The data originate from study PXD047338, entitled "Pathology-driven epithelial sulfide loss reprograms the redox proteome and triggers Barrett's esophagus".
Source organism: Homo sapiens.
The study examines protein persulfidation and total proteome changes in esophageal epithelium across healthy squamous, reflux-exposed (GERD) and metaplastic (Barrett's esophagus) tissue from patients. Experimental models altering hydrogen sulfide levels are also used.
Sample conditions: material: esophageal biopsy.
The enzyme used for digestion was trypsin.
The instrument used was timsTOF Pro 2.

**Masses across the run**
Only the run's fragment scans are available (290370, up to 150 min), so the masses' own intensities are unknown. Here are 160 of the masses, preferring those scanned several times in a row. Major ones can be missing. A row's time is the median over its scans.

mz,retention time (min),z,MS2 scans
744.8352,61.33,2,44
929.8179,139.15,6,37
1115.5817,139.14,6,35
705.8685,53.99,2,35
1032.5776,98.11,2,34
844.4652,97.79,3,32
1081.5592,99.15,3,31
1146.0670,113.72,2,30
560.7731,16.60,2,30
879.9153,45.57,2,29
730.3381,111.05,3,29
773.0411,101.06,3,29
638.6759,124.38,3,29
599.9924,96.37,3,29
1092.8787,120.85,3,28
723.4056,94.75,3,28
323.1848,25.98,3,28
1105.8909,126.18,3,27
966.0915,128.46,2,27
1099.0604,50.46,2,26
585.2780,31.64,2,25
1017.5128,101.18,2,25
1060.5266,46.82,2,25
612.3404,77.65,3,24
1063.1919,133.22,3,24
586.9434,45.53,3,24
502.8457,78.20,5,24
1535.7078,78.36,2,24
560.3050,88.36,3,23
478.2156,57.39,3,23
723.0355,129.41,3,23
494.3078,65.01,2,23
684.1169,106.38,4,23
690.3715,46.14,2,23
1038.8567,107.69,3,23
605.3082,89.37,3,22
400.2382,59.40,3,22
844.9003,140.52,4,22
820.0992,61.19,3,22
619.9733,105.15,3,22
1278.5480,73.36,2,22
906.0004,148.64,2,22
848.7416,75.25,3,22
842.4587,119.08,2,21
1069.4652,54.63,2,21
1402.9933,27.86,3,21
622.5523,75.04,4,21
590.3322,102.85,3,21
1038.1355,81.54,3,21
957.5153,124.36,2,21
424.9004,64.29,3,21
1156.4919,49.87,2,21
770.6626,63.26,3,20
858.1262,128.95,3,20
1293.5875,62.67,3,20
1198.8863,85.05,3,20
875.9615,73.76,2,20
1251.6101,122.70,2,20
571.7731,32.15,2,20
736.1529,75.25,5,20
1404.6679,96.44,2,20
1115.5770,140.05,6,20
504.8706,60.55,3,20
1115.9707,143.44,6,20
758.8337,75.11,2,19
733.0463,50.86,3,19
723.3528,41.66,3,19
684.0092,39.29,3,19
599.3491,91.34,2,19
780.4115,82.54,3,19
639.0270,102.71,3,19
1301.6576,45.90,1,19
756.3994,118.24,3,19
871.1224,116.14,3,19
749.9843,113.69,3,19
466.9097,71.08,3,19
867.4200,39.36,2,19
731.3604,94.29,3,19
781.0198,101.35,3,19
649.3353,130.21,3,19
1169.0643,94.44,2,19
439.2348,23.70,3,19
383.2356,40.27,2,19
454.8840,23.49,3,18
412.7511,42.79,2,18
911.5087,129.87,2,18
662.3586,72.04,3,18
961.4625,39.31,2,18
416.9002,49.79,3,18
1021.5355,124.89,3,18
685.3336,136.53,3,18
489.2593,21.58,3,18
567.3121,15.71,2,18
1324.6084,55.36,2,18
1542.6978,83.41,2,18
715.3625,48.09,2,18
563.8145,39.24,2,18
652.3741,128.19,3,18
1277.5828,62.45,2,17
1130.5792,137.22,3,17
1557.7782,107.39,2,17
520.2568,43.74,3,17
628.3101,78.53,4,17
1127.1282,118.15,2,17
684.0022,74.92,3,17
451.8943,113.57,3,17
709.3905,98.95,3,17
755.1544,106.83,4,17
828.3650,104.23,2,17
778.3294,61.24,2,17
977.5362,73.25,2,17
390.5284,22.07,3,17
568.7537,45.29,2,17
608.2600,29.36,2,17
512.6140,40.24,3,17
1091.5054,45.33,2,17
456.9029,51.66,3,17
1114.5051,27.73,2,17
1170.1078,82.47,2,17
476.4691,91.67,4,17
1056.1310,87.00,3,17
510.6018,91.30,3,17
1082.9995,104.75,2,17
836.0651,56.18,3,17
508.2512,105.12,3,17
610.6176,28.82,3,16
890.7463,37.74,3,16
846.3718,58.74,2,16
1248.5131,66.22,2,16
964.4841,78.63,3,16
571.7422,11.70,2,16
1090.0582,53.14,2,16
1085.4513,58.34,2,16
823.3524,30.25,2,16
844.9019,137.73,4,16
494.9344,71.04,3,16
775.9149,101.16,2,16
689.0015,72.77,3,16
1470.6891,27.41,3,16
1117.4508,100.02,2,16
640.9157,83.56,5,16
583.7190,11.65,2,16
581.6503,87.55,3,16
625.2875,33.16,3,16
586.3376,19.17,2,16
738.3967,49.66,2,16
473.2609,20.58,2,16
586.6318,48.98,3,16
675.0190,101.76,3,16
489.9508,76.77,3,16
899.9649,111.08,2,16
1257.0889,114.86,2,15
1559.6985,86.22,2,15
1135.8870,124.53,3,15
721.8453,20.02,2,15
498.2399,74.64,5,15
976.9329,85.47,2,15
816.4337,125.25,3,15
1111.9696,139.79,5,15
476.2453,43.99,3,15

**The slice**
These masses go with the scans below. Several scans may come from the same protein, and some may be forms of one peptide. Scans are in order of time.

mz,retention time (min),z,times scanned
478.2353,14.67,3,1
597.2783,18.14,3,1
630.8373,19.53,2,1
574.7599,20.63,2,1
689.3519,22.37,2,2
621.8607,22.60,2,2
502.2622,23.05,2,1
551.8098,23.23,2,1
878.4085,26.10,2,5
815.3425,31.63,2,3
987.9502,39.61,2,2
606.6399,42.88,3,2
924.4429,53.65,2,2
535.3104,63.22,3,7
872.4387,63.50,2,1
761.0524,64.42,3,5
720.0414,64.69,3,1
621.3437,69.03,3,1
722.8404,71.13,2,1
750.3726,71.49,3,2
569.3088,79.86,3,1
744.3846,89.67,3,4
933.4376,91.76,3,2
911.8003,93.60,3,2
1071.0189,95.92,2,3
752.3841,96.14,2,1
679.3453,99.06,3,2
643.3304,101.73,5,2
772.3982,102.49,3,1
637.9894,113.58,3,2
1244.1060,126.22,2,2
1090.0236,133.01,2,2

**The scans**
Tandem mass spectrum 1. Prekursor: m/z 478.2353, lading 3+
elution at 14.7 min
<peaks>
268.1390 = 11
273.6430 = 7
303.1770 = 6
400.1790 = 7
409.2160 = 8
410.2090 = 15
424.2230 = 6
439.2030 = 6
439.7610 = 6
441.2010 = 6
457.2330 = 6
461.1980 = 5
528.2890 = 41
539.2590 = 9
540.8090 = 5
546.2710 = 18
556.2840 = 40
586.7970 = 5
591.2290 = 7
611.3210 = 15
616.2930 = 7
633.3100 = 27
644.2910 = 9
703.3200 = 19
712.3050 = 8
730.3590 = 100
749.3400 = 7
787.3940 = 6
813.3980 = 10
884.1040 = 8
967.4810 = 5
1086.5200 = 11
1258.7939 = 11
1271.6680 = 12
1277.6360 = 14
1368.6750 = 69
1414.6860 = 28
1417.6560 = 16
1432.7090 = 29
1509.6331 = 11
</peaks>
Peak identities:
m/z 268.1390: b2-NH3
m/z 273.6430: y4++
m/z 409.2160: y3
m/z 439.2030: y7++
m/z 528.2890: a5
m/z 539.2590: b5-NH3
m/z 556.2840: b5
m/z 633.3100: y5
m/z 703.3200: b6
m/z 730.3590: y6
m/z 813.3980: y7-CH4SO
Match: QRN(deam)GVM(ox)PSHFSR (confidence 90%)

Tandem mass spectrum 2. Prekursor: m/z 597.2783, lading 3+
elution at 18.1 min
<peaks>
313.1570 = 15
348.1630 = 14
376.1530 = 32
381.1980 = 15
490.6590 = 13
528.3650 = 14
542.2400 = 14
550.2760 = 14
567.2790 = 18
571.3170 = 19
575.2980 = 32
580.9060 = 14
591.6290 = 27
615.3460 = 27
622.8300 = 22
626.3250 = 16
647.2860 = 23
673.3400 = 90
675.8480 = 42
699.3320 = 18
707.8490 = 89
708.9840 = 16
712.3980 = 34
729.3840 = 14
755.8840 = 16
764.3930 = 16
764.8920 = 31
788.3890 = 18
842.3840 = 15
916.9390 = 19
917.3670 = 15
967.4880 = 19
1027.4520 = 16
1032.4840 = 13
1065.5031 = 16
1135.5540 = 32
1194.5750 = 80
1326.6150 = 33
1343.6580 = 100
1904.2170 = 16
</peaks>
Peak identities:
m/z 376.1530: b3
m/z 567.2790: b6-CH4SO
m/z 615.3460: y5
m/z 675.8480: y13-CH4SO++
m/z 699.3320: y13-NH3++
m/z 707.8490: y13++
m/z 712.3980: y6
m/z 755.8840: y14-NH3++
m/z 764.3930: y14++
m/z 967.4880: y9-CH4SO
m/z 1343.6580: y12
Match: M(ox)DLAPSKDM(ox)GPPKENK (confidence 90%)

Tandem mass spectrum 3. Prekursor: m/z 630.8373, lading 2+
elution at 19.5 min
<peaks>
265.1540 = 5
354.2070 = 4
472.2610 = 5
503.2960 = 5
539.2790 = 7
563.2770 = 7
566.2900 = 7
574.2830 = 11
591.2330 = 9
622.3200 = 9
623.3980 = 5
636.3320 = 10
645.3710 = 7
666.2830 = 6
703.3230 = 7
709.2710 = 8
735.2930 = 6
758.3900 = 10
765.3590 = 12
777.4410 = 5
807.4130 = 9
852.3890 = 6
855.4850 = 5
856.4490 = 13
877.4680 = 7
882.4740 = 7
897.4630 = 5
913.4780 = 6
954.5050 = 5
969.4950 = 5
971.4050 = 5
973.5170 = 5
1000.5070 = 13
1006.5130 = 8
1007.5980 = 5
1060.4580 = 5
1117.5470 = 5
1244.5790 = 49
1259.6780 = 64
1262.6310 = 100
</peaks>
Peak identities:
m/z 503.2960: y4
m/z 622.3200: precursor-NH3++
m/z 645.3710: y6
m/z 758.3900: b8
m/z 856.4490: y8
m/z 913.4780: y9
m/z 1000.5070: y10
Match: LFSGPNAANNKK (confidence 90%)

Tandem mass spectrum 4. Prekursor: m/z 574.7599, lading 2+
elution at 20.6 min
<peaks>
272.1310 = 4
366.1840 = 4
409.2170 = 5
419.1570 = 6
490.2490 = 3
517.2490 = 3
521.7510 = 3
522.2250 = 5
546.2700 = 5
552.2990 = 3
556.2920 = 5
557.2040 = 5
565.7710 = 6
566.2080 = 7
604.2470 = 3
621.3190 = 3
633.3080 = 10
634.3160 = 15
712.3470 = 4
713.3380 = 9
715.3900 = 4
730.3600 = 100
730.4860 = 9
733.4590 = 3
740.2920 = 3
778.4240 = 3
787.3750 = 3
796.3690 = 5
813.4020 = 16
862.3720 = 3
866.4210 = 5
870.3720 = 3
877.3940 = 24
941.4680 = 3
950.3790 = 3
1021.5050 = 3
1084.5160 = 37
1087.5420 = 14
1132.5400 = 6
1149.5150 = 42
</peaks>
Compared with scan 1, this peptide measures about 284.18 Da lighter. Shared peaks include that scan's y3, y5 and y6.
Peak identities:
m/z 409.2170: y3
m/z 419.1570: b4
m/z 517.2490: y9++
m/z 546.2700: y4
m/z 633.3080: y5
m/z 712.3470: y6-H2O
m/z 713.3380: y6-NH3
m/z 730.3600: y6
m/z 740.2920: b7
m/z 877.3940: y7
Match: N(deam)GVM(ox)PSHFSR (confidence 98%)

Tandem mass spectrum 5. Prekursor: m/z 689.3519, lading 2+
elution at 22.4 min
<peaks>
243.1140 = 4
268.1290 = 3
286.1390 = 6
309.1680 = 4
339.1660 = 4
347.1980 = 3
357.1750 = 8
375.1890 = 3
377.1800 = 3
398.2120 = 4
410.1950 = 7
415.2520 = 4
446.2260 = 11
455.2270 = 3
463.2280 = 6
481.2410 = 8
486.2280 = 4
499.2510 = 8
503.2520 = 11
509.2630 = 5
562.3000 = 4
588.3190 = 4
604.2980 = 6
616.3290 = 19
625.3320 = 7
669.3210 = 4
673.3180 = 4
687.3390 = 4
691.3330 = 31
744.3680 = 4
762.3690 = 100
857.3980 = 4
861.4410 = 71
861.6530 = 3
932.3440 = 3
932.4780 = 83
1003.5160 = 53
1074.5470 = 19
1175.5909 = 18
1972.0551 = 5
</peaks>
Peak identities:
m/z 286.1390: b3-H2O
m/z 357.1750: b4-H2O
m/z 375.1890: b4
m/z 446.2260: b5
m/z 486.2280: y5-NH3
m/z 499.2510: b6-H2O
m/z 503.2520: y5
m/z 604.2980: y6
m/z 616.3290: b7
m/z 673.3180: y7-H2O
m/z 691.3330: y7
m/z 744.3680: y8-H2O
m/z 762.3690: y8
m/z 861.4410: y9
m/z 932.4780: b11
m/z 1003.5160: y11
m/z 1074.5470: y12
m/z 1175.5909: y13
Match: TTTAAAVASTGPSSR (confidence 99%)

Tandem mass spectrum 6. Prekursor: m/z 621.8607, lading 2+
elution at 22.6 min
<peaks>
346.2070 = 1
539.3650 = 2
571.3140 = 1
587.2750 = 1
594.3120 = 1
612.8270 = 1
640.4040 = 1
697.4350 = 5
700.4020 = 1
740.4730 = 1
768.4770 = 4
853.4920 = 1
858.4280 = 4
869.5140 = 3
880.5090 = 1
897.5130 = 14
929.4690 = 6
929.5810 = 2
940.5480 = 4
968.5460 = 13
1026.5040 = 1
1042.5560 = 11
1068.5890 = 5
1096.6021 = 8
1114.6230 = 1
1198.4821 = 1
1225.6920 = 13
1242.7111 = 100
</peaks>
Peak identities:
m/z 346.2070: y3
m/z 539.3650: b5
m/z 640.4040: b6
m/z 697.4350: b7
m/z 740.4730: a8
m/z 768.4770: b8
m/z 869.5140: a9
m/z 897.5130: b9
m/z 940.5480: a10
m/z 968.5460: b10
m/z 1068.5890: y11-H2O
m/z 1096.6021: b11
m/z 1242.7111: precursor
Match: RIVAVTGAEAQK (confidence 99%)

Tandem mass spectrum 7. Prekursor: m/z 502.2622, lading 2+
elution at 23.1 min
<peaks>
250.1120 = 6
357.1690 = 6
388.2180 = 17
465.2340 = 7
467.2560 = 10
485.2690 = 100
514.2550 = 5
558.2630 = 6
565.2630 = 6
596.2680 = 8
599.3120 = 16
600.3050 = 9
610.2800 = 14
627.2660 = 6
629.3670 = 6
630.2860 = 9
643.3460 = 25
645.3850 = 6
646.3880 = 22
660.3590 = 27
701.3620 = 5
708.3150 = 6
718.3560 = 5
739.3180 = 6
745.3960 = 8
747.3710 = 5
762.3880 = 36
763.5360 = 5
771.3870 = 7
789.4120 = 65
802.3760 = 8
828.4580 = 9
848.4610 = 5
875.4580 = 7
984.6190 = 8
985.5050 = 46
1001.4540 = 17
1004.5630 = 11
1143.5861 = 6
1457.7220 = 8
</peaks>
Peak identities:
m/z 388.2180: y4
m/z 467.2560: y5-H2O
m/z 485.2690: y5
m/z 599.3120: y6
m/z 875.4580: y8
Match: QIYNPPSGK (confidence 99%)

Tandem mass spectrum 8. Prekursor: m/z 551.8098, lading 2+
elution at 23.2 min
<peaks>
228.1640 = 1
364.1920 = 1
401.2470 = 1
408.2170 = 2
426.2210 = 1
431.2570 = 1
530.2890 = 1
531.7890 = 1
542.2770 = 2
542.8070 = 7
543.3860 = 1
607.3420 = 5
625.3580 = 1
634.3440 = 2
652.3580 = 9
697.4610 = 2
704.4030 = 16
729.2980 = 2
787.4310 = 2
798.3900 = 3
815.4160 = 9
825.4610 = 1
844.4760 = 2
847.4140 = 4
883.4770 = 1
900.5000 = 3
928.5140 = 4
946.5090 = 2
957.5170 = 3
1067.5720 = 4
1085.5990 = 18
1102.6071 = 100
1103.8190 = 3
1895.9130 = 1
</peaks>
Peak identities:
m/z 408.2170: b7++
m/z 542.8070: precursor-H2O++
m/z 634.3440: b6-H2O
m/z 652.3580: b6
m/z 704.4030: y6
m/z 787.4310: a7
m/z 798.3900: b7-NH3
m/z 815.4160: b7
m/z 928.5140: b8
m/z 957.5170: y8-NH3
Match: QNRPGVYIR (confidence 95%)

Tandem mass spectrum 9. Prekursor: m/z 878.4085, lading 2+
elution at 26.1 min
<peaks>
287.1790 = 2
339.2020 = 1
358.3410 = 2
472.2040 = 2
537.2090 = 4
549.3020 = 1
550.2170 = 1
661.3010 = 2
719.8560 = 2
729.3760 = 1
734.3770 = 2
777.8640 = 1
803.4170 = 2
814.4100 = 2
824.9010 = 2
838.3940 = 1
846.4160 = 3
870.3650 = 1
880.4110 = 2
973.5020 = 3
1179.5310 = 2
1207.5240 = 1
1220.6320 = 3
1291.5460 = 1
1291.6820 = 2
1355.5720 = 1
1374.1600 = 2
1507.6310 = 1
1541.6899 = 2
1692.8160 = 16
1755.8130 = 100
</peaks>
Peak identities:
m/z 719.8560: y13++
m/z 846.4160: precursor-CH4SO++
m/z 1179.5310: a11
m/z 1207.5240: b11
m/z 1220.6320: y11
Match: TTDM(ox)APSKETEM(ox)ALAK (confidence 90%)

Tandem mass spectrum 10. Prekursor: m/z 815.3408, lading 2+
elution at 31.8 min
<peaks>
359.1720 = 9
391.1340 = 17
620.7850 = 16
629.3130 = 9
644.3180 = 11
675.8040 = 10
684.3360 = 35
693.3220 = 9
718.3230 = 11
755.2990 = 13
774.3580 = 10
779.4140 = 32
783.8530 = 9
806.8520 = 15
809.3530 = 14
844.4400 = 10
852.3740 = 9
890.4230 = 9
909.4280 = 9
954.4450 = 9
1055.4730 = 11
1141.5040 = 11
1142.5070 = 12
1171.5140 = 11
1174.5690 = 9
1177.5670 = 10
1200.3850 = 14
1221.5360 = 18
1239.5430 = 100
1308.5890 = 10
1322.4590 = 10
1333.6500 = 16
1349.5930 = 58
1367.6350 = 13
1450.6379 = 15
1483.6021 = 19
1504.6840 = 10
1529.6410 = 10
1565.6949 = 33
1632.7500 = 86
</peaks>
Peak identities:
m/z 391.1340: b3
m/z 675.8040: y12-NH3++
m/z 1055.4730: y9
m/z 1142.5070: y10
m/z 1200.3850: b10
m/z 1221.5360: y11-H2O
m/z 1239.5430: y11
m/z 1349.5930: y12-H2O
m/z 1367.6350: y12
m/z 1483.6021: b13
Match: DM(ox)QPSM(diox)ESDMALVK (confidence 25%); alternatively DM(ox)QPSMESDM(diox)ALVK (confidence 15%)
These differ only in where the modification sits.

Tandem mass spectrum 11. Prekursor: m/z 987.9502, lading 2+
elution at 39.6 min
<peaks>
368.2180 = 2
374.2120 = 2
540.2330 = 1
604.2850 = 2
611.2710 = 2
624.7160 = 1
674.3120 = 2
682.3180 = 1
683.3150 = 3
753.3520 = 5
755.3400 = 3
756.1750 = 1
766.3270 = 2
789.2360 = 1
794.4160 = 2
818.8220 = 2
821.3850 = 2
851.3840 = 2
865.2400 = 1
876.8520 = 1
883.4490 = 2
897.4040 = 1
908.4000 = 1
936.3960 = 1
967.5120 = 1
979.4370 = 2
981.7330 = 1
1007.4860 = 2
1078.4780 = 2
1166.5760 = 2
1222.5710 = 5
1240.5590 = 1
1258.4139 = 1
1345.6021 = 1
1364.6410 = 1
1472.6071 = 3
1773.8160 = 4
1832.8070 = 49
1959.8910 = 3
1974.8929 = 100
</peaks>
Peak identities:
m/z 374.2120: y4
m/z 540.2330: b7
m/z 611.2710: b8
m/z 674.3120: y8
m/z 682.3180: b9
m/z 753.3520: b10
m/z 821.3850: y9
m/z 897.4040: b12
m/z 908.4000: y22-NH3++
m/z 936.3960: b13-H2O
m/z 979.4370: precursor-NH3++
m/z 1078.4780: y12
m/z 1364.6410: y16
m/z 1832.8070: y22
Match: AAPGAGDAAAGSGAEFAGGDGAAR (confidence 90%)

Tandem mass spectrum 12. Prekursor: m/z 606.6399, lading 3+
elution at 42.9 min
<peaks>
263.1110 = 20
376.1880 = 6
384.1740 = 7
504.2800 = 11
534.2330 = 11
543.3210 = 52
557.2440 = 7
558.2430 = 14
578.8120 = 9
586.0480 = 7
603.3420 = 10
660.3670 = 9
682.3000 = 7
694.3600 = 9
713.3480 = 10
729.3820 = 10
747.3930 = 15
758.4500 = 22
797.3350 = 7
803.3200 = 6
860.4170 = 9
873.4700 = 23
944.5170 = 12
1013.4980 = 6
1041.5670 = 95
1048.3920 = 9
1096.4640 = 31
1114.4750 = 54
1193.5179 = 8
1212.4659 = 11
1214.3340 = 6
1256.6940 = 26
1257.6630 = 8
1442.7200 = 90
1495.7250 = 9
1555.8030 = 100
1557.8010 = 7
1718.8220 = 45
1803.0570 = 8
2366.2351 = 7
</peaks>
Peak identities:
m/z 263.1110: b2
m/z 376.1880: b3
m/z 543.3210: y5
m/z 713.3480: y14-NH3++
m/z 758.4500: y7
m/z 873.4700: y8
m/z 944.5170: y9
m/z 1041.5670: y10
m/z 1442.7200: y14
m/z 1555.8030: y15
m/z 1718.8220: y16
Match: VM(diox)LGETNPADSKPGTIR (confidence 90%)

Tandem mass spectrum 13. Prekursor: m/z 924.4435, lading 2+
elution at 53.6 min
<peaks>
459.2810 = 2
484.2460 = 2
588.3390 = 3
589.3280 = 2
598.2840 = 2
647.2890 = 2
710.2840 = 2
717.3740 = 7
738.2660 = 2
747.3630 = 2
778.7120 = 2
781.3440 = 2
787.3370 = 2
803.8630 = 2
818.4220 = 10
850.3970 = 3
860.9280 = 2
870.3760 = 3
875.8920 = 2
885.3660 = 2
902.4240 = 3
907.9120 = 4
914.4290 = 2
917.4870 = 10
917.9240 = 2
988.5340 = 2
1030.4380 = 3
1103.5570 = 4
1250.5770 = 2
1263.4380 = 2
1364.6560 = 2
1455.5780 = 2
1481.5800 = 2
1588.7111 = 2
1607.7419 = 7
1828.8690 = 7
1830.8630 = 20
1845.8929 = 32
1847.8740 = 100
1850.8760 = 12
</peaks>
Peak identities:
m/z 459.2810: y4
m/z 484.2460: b5
m/z 588.3390: y5
m/z 598.2840: b6
m/z 717.3740: y6
m/z 803.8630: y14++
m/z 818.4220: y7
m/z 917.4870: y8
m/z 988.5340: y9
m/z 1030.4380: b10
m/z 1103.5570: y10
m/z 1250.5770: y11
m/z 1364.6560: y12
m/z 1588.7111: y14-H2O
m/z 1847.8740: precursor
Match: AGINQNM(ox)DAVTEELQAK (confidence 99%)

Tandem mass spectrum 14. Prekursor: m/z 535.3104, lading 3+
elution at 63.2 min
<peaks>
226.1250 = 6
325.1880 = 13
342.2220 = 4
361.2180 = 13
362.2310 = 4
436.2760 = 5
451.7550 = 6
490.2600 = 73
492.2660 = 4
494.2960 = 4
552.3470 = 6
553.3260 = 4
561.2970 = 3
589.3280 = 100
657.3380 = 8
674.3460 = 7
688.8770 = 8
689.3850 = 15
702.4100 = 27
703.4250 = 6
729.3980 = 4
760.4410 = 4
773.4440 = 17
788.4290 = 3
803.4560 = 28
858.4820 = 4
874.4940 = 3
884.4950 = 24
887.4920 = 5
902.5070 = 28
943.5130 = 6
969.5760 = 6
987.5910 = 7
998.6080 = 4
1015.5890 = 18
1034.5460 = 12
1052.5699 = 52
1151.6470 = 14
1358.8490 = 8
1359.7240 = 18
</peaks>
Peak identities: no assignments
Match: unassigned

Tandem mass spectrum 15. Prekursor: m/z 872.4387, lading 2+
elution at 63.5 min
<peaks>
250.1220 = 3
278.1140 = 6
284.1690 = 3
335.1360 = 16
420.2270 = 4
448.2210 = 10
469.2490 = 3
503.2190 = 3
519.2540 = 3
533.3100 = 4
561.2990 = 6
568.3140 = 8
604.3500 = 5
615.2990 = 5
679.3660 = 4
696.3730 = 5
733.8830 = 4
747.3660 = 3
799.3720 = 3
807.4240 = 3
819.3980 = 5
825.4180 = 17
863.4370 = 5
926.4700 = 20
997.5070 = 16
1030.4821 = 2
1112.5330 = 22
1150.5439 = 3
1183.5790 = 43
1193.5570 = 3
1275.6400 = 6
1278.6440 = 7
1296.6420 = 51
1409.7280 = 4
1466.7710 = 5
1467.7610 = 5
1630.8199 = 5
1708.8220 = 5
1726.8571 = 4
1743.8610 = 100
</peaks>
Peak identities:
m/z 250.1220: a2
m/z 278.1140: b2
m/z 284.1690: y2
m/z 335.1360: b3
m/z 420.2270: a4
m/z 448.2210: b4
m/z 469.2490: y4
m/z 533.3100: a5
m/z 561.2990: b5
m/z 568.3140: y5
m/z 696.3730: y6
m/z 733.8830: y14++
m/z 747.3660: b7
m/z 799.3720: b15++
m/z 807.4240: y7-H2O
m/z 825.4180: y7
m/z 863.4370: precursor-H2O++
m/z 926.4700: y8
m/z 997.5070: y9
m/z 1030.4821: b10-H2O
m/z 1112.5330: y10
m/z 1183.5790: y11
m/z 1275.6400: b12
m/z 1278.6440: y12-H2O
m/z 1296.6420: y12
m/z 1409.7280: y13
m/z 1466.7710: y14
m/z 1743.8610: precursor
Match: NYGILADATEQVGQHK (confidence 99%)

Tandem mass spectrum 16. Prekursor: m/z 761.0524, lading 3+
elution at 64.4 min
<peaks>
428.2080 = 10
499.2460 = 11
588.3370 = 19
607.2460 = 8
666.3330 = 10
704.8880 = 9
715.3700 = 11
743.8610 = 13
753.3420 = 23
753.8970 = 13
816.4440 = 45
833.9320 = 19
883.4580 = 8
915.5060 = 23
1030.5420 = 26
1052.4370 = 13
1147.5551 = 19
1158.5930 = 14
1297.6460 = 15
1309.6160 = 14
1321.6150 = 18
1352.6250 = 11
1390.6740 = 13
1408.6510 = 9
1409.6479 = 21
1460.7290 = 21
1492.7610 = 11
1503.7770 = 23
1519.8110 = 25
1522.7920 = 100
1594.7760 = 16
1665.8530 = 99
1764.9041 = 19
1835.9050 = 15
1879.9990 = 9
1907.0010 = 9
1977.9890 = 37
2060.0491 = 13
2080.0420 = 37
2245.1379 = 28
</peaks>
Peak identities:
m/z 428.2080: b5-H2O
m/z 499.2460: b6-H2O
m/z 666.3330: y12-H2O++
m/z 1594.7760: y15
m/z 1665.8530: y16
m/z 1764.9041: y17
m/z 1835.9050: y18
m/z 1879.9990: y20-H3PO4
m/z 1907.0010: y19
m/z 1977.9890: y20
Match: TTTAAAVASTGPSSRS(ph)PSTLLPK (confidence 20%); alternatively TTTAAAVASTGPSSRSPS(ph)TLLPK (confidence 5%)
These differ only in where the modification sits.

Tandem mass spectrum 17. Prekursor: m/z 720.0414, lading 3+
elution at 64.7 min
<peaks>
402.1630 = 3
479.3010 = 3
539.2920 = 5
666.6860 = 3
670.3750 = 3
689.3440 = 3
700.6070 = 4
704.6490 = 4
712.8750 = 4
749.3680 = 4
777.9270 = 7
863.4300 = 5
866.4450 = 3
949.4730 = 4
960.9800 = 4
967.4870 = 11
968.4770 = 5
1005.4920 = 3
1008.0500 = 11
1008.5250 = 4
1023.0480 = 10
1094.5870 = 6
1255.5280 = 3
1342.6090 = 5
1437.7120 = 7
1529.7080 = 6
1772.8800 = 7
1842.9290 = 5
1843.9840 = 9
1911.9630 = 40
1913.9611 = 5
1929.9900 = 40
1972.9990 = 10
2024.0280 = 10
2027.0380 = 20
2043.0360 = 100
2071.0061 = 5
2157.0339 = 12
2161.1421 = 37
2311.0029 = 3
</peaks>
Peak identities:
m/z 402.1630: b4
m/z 479.3010: internal PKPVG
m/z 539.2920: y10-NH3++
m/z 777.9270: y15-H2O++
m/z 949.4730: b10-H2O
m/z 967.4870: b10
m/z 1094.5870: y10
m/z 1842.9290: b18
m/z 1843.9840: y18
m/z 1911.9630: b19-H2O
m/z 1929.9900: b19
m/z 1972.9990: y19
m/z 2043.0360: b20
Match: ANESSPKPVGPPPERDIASLP (confidence 90%)

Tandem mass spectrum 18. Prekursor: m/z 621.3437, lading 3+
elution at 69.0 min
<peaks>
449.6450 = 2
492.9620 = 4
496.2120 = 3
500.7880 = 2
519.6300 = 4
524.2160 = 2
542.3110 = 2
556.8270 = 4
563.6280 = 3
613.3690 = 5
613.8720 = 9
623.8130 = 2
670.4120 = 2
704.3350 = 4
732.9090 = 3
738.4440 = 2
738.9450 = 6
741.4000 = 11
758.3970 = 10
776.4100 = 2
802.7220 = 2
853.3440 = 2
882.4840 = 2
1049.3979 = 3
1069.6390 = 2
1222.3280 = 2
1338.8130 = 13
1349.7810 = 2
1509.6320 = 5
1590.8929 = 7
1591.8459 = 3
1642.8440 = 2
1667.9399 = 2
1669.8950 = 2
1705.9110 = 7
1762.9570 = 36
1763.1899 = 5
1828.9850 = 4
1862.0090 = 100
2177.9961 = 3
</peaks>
Peak identities:
m/z 496.2120: a5
m/z 524.2160: b5
m/z 556.8270: y9++
m/z 613.3690: y10++
m/z 738.4440: y12++
m/z 741.4000: y6-NH3
m/z 1338.8130: y11
m/z 1590.8929: y13
m/z 1669.8950: b15-H2O
m/z 1705.9110: y14
m/z 1762.9570: y15
m/z 1862.0090: precursor
Match: VGDDHLLLLQGEQLRR (confidence 90%)

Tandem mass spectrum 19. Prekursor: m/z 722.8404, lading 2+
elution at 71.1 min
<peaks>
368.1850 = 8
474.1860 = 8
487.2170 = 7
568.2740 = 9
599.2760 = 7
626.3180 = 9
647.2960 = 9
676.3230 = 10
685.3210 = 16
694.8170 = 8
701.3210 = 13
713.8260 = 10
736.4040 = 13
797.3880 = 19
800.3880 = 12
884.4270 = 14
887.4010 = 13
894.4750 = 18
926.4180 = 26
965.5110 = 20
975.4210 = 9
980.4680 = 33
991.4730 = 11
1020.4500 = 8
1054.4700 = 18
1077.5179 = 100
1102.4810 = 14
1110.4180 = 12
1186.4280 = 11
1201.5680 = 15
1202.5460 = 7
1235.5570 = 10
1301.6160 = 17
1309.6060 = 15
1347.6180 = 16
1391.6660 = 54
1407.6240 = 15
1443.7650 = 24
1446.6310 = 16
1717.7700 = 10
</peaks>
Peak identities: no assignments
Match: unassigned

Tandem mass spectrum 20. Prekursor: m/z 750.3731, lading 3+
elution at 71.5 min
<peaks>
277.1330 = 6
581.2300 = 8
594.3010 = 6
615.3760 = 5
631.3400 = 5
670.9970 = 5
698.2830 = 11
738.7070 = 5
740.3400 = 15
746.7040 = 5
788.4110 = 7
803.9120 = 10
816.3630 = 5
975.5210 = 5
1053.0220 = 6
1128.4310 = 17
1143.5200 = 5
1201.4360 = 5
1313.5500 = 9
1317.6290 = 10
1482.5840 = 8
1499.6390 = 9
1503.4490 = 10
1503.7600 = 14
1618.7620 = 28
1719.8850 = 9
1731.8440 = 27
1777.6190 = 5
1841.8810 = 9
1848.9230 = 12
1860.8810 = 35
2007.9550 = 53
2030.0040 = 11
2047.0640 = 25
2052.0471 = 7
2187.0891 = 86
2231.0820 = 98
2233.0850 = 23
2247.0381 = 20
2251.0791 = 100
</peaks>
Peak identities:
m/z 631.3400: b5
m/z 816.3630: b7-NH3
m/z 1317.6290: y12
m/z 1503.7600: y14
m/z 1618.7620: y15
m/z 1731.8440: y16
m/z 1860.8810: y17
m/z 2007.9550: y18
Match: QLFEIDSVDTEGKGDIQQAR (confidence 90%)

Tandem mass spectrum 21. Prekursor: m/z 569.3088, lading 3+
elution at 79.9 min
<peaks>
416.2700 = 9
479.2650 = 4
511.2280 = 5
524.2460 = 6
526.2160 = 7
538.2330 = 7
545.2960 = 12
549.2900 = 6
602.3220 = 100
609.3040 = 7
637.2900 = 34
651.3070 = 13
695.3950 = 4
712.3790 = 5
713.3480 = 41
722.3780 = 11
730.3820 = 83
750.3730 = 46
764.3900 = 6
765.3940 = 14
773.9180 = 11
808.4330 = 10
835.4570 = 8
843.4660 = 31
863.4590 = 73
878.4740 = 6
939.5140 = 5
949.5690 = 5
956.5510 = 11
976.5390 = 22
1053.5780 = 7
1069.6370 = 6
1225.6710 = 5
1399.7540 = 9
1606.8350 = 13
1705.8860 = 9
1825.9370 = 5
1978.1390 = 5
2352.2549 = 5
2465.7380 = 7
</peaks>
Peak identities:
m/z 545.2960: y4
m/z 602.3220: y5
m/z 637.2900: b6
m/z 712.3790: y6-H2O
m/z 713.3480: y6-NH3
m/z 722.3780: a7
m/z 730.3820: y6
m/z 750.3730: b7
m/z 835.4570: a8
m/z 843.4660: y7
m/z 863.4590: b8
m/z 939.5140: y8-NH3
m/z 956.5510: y8
m/z 976.5390: b9
m/z 1069.6370: y9
m/z 1606.8350: y14
Match: VGDDHLLLLQGEQLR (confidence 99%)

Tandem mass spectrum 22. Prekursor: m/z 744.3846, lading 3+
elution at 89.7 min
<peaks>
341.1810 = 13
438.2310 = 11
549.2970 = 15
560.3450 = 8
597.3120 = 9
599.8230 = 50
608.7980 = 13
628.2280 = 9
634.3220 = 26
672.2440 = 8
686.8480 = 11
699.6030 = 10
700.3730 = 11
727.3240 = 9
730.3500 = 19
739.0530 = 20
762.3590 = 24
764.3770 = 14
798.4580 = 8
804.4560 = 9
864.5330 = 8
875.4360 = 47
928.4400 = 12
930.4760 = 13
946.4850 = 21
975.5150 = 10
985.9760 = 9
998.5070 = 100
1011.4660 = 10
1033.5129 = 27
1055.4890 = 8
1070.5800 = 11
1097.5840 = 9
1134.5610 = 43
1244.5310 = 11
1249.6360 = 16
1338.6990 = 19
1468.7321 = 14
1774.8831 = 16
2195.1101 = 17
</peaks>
Peak identities:
m/z 438.2310: y7++
m/z 549.2970: b10++
m/z 599.8230: b11++
m/z 608.7980: y11-NH3++
m/z 634.3220: b12-H2O++
m/z 762.3590: y6
m/z 875.4360: y7
m/z 946.4850: y8
m/z 998.5070: b9
m/z 1033.5129: y9
m/z 1097.5840: b10
m/z 1134.5610: y10
m/z 1338.6990: b13-H2O
Match: VAQKELEEAVTSALQQETEK (confidence 90%)

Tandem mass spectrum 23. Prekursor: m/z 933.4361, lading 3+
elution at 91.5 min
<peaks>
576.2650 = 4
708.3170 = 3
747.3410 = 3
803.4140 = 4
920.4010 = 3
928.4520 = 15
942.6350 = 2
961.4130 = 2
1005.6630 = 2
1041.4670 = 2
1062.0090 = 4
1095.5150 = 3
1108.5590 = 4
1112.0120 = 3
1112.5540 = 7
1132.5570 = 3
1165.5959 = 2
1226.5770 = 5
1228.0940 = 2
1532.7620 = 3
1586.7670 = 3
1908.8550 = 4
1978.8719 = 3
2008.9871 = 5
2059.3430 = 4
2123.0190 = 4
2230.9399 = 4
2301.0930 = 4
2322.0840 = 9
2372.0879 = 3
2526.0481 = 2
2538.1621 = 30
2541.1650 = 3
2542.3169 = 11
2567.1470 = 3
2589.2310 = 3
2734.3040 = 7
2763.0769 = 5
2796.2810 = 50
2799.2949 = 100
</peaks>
Peak identities:
m/z 576.2650: b5
m/z 1112.0120: y20++
m/z 1908.8550: y16
m/z 2322.0840: y21
m/z 2538.1621: y23
Match: M(ox)ISEVTGGVSDTISYRDFVNM(diox)MLGK (confidence 15%); alternatively M(ox)ISEVTGGVSDTISYRDFVNMM(diox)LGK (confidence 15%)
These differ only in where the modification sits.

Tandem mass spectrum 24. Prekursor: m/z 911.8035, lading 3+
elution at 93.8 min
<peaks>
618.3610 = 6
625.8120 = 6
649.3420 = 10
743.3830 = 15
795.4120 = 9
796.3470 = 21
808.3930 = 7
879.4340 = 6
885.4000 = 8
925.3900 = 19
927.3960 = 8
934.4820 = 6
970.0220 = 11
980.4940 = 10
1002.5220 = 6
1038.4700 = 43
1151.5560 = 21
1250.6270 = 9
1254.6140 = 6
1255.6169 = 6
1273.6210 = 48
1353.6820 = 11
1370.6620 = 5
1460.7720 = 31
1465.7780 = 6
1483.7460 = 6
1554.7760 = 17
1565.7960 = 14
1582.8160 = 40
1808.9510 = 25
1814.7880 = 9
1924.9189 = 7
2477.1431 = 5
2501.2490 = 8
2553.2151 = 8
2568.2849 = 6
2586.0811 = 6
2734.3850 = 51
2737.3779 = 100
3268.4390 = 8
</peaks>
Peak identities:
m/z 618.3610: b5
m/z 625.8120: y12++
m/z 796.3470: y8
m/z 925.3900: y9
m/z 1038.4700: y10
m/z 1151.5560: y11
m/z 1250.6270: y12
m/z 1273.6210: b11
m/z 1370.6620: b12
m/z 1460.7720: y14
m/z 1483.7460: b13
m/z 1565.7960: b14-NH3
m/z 1582.8160: b14
Match: TKQFIDSNPNQPLVILEM(ox)ESGASAK (confidence 90%)

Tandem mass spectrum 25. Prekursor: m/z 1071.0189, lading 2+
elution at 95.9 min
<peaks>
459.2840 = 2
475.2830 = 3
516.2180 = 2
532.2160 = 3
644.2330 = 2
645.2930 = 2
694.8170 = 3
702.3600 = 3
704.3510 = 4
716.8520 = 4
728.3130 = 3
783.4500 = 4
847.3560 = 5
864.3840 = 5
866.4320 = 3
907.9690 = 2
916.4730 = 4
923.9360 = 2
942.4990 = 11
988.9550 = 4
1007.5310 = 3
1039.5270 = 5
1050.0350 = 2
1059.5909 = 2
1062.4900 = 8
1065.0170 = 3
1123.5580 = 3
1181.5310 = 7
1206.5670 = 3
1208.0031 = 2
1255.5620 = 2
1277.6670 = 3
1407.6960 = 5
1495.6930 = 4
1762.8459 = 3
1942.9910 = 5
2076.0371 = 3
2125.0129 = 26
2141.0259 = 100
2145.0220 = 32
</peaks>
Peak identities: no assignments
Match: unassigned

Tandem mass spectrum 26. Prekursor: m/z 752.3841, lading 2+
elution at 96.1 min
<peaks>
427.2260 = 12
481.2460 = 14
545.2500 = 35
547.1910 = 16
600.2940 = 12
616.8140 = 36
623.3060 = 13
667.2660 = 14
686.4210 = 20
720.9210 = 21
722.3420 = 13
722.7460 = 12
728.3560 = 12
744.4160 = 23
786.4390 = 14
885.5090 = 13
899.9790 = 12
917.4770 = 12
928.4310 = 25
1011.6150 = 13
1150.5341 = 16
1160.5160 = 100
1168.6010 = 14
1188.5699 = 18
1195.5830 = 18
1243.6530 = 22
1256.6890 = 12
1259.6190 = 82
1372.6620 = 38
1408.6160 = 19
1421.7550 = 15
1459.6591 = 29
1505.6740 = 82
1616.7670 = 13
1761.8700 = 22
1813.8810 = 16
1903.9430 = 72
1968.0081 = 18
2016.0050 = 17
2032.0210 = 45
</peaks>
Peak identities:
m/z 545.2500: b9++
m/z 686.4210: y6
m/z 1160.5160: b10
m/z 1243.6530: y11
m/z 1372.6620: b12
Match: M(ox)LAEDELRDAVLL (confidence 35%)

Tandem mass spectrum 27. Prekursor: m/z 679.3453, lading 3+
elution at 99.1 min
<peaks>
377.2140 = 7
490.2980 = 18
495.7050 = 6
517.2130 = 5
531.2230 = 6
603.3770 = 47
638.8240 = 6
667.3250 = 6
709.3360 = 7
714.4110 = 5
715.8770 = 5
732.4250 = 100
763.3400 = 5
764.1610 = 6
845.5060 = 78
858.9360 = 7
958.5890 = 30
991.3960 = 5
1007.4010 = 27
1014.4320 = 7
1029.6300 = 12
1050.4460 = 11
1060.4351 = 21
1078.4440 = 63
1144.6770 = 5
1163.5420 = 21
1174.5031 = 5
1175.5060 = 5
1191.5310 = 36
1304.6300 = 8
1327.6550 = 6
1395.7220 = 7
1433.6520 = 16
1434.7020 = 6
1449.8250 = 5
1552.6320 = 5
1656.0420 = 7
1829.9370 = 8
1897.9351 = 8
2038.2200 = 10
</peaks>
Peak identities:
m/z 377.2140: y3
m/z 490.2980: y4
m/z 531.2230: b6-NH3
m/z 603.3770: y5
m/z 714.4110: y6-H2O
m/z 732.4250: y6
m/z 763.3400: b8
m/z 845.5060: y7
m/z 958.5890: y8
m/z 1007.4010: b10
m/z 1029.6300: y9
m/z 1050.4460: a11
m/z 1060.4351: b11-H2O
m/z 1078.4440: b11
m/z 1163.5420: a12
m/z 1174.5031: b12-NH3
m/z 1175.5060: b12-NH3 13C
m/z 1191.5310: b12
m/z 1304.6300: b13
m/z 1433.6520: b14
Match: SM(ox)KGAGTNEDALIEILTTR (confidence 99%)

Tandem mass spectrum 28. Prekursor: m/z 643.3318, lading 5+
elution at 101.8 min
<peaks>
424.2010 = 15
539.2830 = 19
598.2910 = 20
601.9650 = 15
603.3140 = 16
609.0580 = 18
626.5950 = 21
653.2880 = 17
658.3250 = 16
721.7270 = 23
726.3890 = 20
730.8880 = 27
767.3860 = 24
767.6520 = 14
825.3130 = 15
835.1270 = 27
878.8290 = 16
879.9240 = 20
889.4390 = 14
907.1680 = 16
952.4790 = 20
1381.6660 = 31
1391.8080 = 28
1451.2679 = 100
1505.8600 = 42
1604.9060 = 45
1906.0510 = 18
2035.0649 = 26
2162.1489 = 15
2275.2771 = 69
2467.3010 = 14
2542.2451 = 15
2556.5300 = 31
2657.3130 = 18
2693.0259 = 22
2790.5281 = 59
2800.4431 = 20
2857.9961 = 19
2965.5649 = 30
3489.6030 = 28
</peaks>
Peak identities:
m/z 825.3130: b7
m/z 835.1270: y21+++
m/z 907.1680: y23+++
m/z 1451.2679: y25-NH3++
m/z 1505.8600: y13
m/z 1604.9060: y14
m/z 2162.1489: y18
m/z 2275.2771: y19
m/z 2790.5281: y24
Match: FM(ox)QASEDLLKEHYVDLKDRPFFAGLVK (confidence 90%)

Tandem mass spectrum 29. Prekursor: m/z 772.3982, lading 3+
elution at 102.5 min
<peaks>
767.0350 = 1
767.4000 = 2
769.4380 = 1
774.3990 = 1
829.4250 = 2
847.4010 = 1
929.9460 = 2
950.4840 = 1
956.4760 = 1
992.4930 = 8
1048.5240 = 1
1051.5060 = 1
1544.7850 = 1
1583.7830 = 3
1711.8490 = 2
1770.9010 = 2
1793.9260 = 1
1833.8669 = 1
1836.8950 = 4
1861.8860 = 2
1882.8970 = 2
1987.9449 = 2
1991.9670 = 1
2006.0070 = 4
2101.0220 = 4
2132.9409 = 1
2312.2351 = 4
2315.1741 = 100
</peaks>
Peak identities:
m/z 829.4250: y13++
m/z 950.4840: y15++
m/z 992.4930: y8
m/z 1048.5240: b9
m/z 1770.9010: y14
m/z 2006.0070: b17
m/z 2315.1741: precursor
Match: SAEKEISLW(kyn)FKPEELVDYK (confidence 40%)

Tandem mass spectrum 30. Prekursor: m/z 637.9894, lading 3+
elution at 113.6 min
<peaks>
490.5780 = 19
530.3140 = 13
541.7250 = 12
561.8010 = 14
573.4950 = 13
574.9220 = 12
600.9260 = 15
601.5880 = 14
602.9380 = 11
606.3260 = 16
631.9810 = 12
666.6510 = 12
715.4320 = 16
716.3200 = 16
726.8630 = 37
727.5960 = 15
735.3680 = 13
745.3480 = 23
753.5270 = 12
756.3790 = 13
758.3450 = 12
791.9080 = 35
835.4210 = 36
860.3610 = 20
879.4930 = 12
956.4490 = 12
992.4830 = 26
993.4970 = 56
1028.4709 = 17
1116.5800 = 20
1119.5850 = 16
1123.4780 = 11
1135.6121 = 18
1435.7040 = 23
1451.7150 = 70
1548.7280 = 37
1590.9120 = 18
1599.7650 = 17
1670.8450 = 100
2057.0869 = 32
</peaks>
Peak identities:
m/z 631.9810: precursor-H2O+++
m/z 726.8630: y11-NH3++
m/z 735.3680: y11++
m/z 791.9080: y12++
m/z 835.4210: y13++
m/z 992.4830: y8
m/z 1451.7150: y11-H2O
Match: EISLW(ox)FKPEELVDYK (confidence 35%)

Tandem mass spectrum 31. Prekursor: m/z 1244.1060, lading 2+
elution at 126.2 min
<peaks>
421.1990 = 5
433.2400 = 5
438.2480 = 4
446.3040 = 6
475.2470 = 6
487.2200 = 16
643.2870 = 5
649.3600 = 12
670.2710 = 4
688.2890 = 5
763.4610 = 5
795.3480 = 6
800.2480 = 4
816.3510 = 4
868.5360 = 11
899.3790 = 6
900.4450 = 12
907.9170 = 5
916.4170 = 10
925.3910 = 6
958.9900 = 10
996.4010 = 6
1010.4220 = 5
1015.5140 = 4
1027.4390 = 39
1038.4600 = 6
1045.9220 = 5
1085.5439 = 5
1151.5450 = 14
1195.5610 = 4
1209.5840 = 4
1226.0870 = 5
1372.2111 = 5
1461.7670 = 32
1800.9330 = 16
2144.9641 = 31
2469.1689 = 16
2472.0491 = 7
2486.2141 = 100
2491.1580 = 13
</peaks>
Compared with scan 24, the neutral mass is about 246.19 Da lighter. Shared peaks include scan 24's y9, y10 and y11. Moved by the same mass: that scan's b11 to 1027.4390 (b9 here).
Peak identities:
m/z 433.2400: y5
m/z 487.2200: b4
m/z 649.3600: internal PNQPLV
m/z 670.2710: b6-H2O
m/z 688.2890: b6
m/z 899.3790: b8
m/z 900.4450: y17++
m/z 925.3910: y9
m/z 1010.4220: b9-NH3
m/z 1027.4390: b9
m/z 1038.4600: y10
m/z 1151.5450: y11
Match: (pyro)-QFIDSNPNQPLVILEM(ox)ESGASAK (confidence 90%)

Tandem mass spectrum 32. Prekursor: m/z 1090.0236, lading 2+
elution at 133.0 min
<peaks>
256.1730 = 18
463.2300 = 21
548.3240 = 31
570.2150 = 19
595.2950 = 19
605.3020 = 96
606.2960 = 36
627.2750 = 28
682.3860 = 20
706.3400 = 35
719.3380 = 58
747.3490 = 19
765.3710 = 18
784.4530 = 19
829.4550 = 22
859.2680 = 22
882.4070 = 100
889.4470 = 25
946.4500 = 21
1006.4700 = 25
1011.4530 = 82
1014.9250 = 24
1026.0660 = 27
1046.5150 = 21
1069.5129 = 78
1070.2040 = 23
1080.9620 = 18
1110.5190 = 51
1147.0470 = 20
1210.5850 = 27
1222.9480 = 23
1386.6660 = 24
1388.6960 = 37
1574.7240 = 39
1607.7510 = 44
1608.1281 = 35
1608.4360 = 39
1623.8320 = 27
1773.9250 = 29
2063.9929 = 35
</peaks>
Peak identities:
m/z 256.1730: y2-H2O
m/z 605.3020: y5
m/z 706.3400: b7
m/z 719.3380: y6
m/z 882.4070: y7
m/z 1011.4530: y8
m/z 1046.5150: y18++
m/z 1069.5129: b10
m/z 1110.5190: y9
m/z 1386.6660: y11
m/z 1574.7240: b14
Match: SAATDIFSYLVEYNPSM(ox)VR (confidence 90%)

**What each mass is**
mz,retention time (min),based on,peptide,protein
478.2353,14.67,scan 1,QRN(deam)GVM(ox)PSHFSR,RPS19
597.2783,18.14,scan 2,M(ox)DLAPSKDM(ox)GPPKENK,MAP4
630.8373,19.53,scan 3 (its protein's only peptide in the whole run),LFSGPNAANNKK,STRBP (rests on one peptide)
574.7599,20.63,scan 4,N(deam)GVM(ox)PSHFSR,RPS19
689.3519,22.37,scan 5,TTTAAAVASTGPSSR,MAP4
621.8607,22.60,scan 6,RIVAVTGAEAQK,AARS1
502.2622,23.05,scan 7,QIYNPPSGK,API5
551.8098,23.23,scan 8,QNRPGVYIR,PRSS27
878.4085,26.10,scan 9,TTDM(ox)APSKETEM(ox)ALAK,MAP4
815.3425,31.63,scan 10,DM(ox)QPSM(diox)ESDMALVK (only a guess),"MAP4, if the peptide is right"
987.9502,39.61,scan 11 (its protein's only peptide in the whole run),AAPGAGDAAAGSGAEFAGGDGAAR,SLC27A3 (rests on one peptide)
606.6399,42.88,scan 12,VM(diox)LGETNPADSKPGTIR,NME2 (or a close relative)
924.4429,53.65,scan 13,AGINQNM(ox)DAVTEELQAK,MACF1
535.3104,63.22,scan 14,unassigned,-
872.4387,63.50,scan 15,NYGILADATEQVGQHK,API5
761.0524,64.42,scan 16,TTTAAAVASTGPSSRS(ph)PSTLLPK (only a guess),"MAP4, if the peptide is right"
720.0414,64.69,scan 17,ANESSPKPVGPPPERDIASLP,AIF1L
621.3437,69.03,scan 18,VGDDHLLLLQGEQLRR,KLK10
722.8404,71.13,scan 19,unassigned,-
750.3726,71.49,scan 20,QLFEIDSVDTEGKGDIQQAR,BAG5
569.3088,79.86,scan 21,VGDDHLLLLQGEQLR,KLK10
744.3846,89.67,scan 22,VAQKELEEAVTSALQQETEK,MACF1
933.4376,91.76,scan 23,M(ox)ISEVTGGVSDTISYRDFVNM(diox)MLGK (only a guess),"AIF1L, if the peptide is right"
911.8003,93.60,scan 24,TKQFIDSNPNQPLVILEM(ox)ESGASAK,AARS1
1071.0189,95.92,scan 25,unassigned,-
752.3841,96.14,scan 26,M(ox)LAEDELRDAVLL (only a guess),"ARF1 (or a close relative), if the peptide is right"
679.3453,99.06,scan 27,SM(ox)KGAGTNEDALIEILTTR,ANXA3
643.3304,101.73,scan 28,FM(ox)QASEDLLKEHYVDLKDRPFFAGLVK,NME2 (or a close relative)
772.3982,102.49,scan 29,SAEKEISLW(kyn)FKPEELVDYK (only a guess),"NME2 (or a close relative), if the peptide is right"
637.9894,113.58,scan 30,EISLW(ox)FKPEELVDYK (only a guess),"NME2 (or a close relative), if the peptide is right"
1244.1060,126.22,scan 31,(pyro)-QFIDSNPNQPLVILEM(ox)ESGASAK,AARS1
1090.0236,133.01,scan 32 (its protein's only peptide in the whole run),SAATDIFSYLVEYNPSM(ox)VR,PPP4R3A (rests on one peptide)

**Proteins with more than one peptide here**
- Scans 1 and 4: 2 peptides of Small ribosomal subunit protein eS19 (RPS19, P39019). These scans cover residues 83-94 of its 145 residues.
- Scans 2, 5 and 9: 3 peptides of Microtubule-associated protein 4 (MAP4, P27816). These scans cover residues 247-262, 362-377 and 810-824 of its 1152 residues. Scans 10 and 16 may belong here too.
- Scans 6, 24 and 31: 3 peptides of Alanine--tRNA ligase, cytoplasmic (AARS1, P49588). These scans cover residues 751-762 and 845-869 of its 968 residues.
- Scans 7 and 15: 2 peptides of Apoptosis inhibitor 5 (API5, Q9BZZ5). These scans cover residues 10-25 and 479-487 of its 524 residues.
- Scans 12 and 28: 2 peptides of Isoform 3 of Nucleoside diphosphate kinase B (NME2, P22392-2). These scans cover residues 40-66 and 89-105 of its 267 residues. Each could also come from a close relative. Scans 29 and 30 may belong here too.
- Scans 13 and 22: 2 peptides of Microtubule-actin cross-linking factor 1, isoforms 1/2/3/4/5 (MACF1, Q9UPN3). These scans cover residues 3719-3738 and 4990-5006 of its 7388 residues.
- Scans 18 and 21: 2 peptides of Kallikrein-10 (KLK10, O43240). These scans cover residues 96-111 of its 276 residues.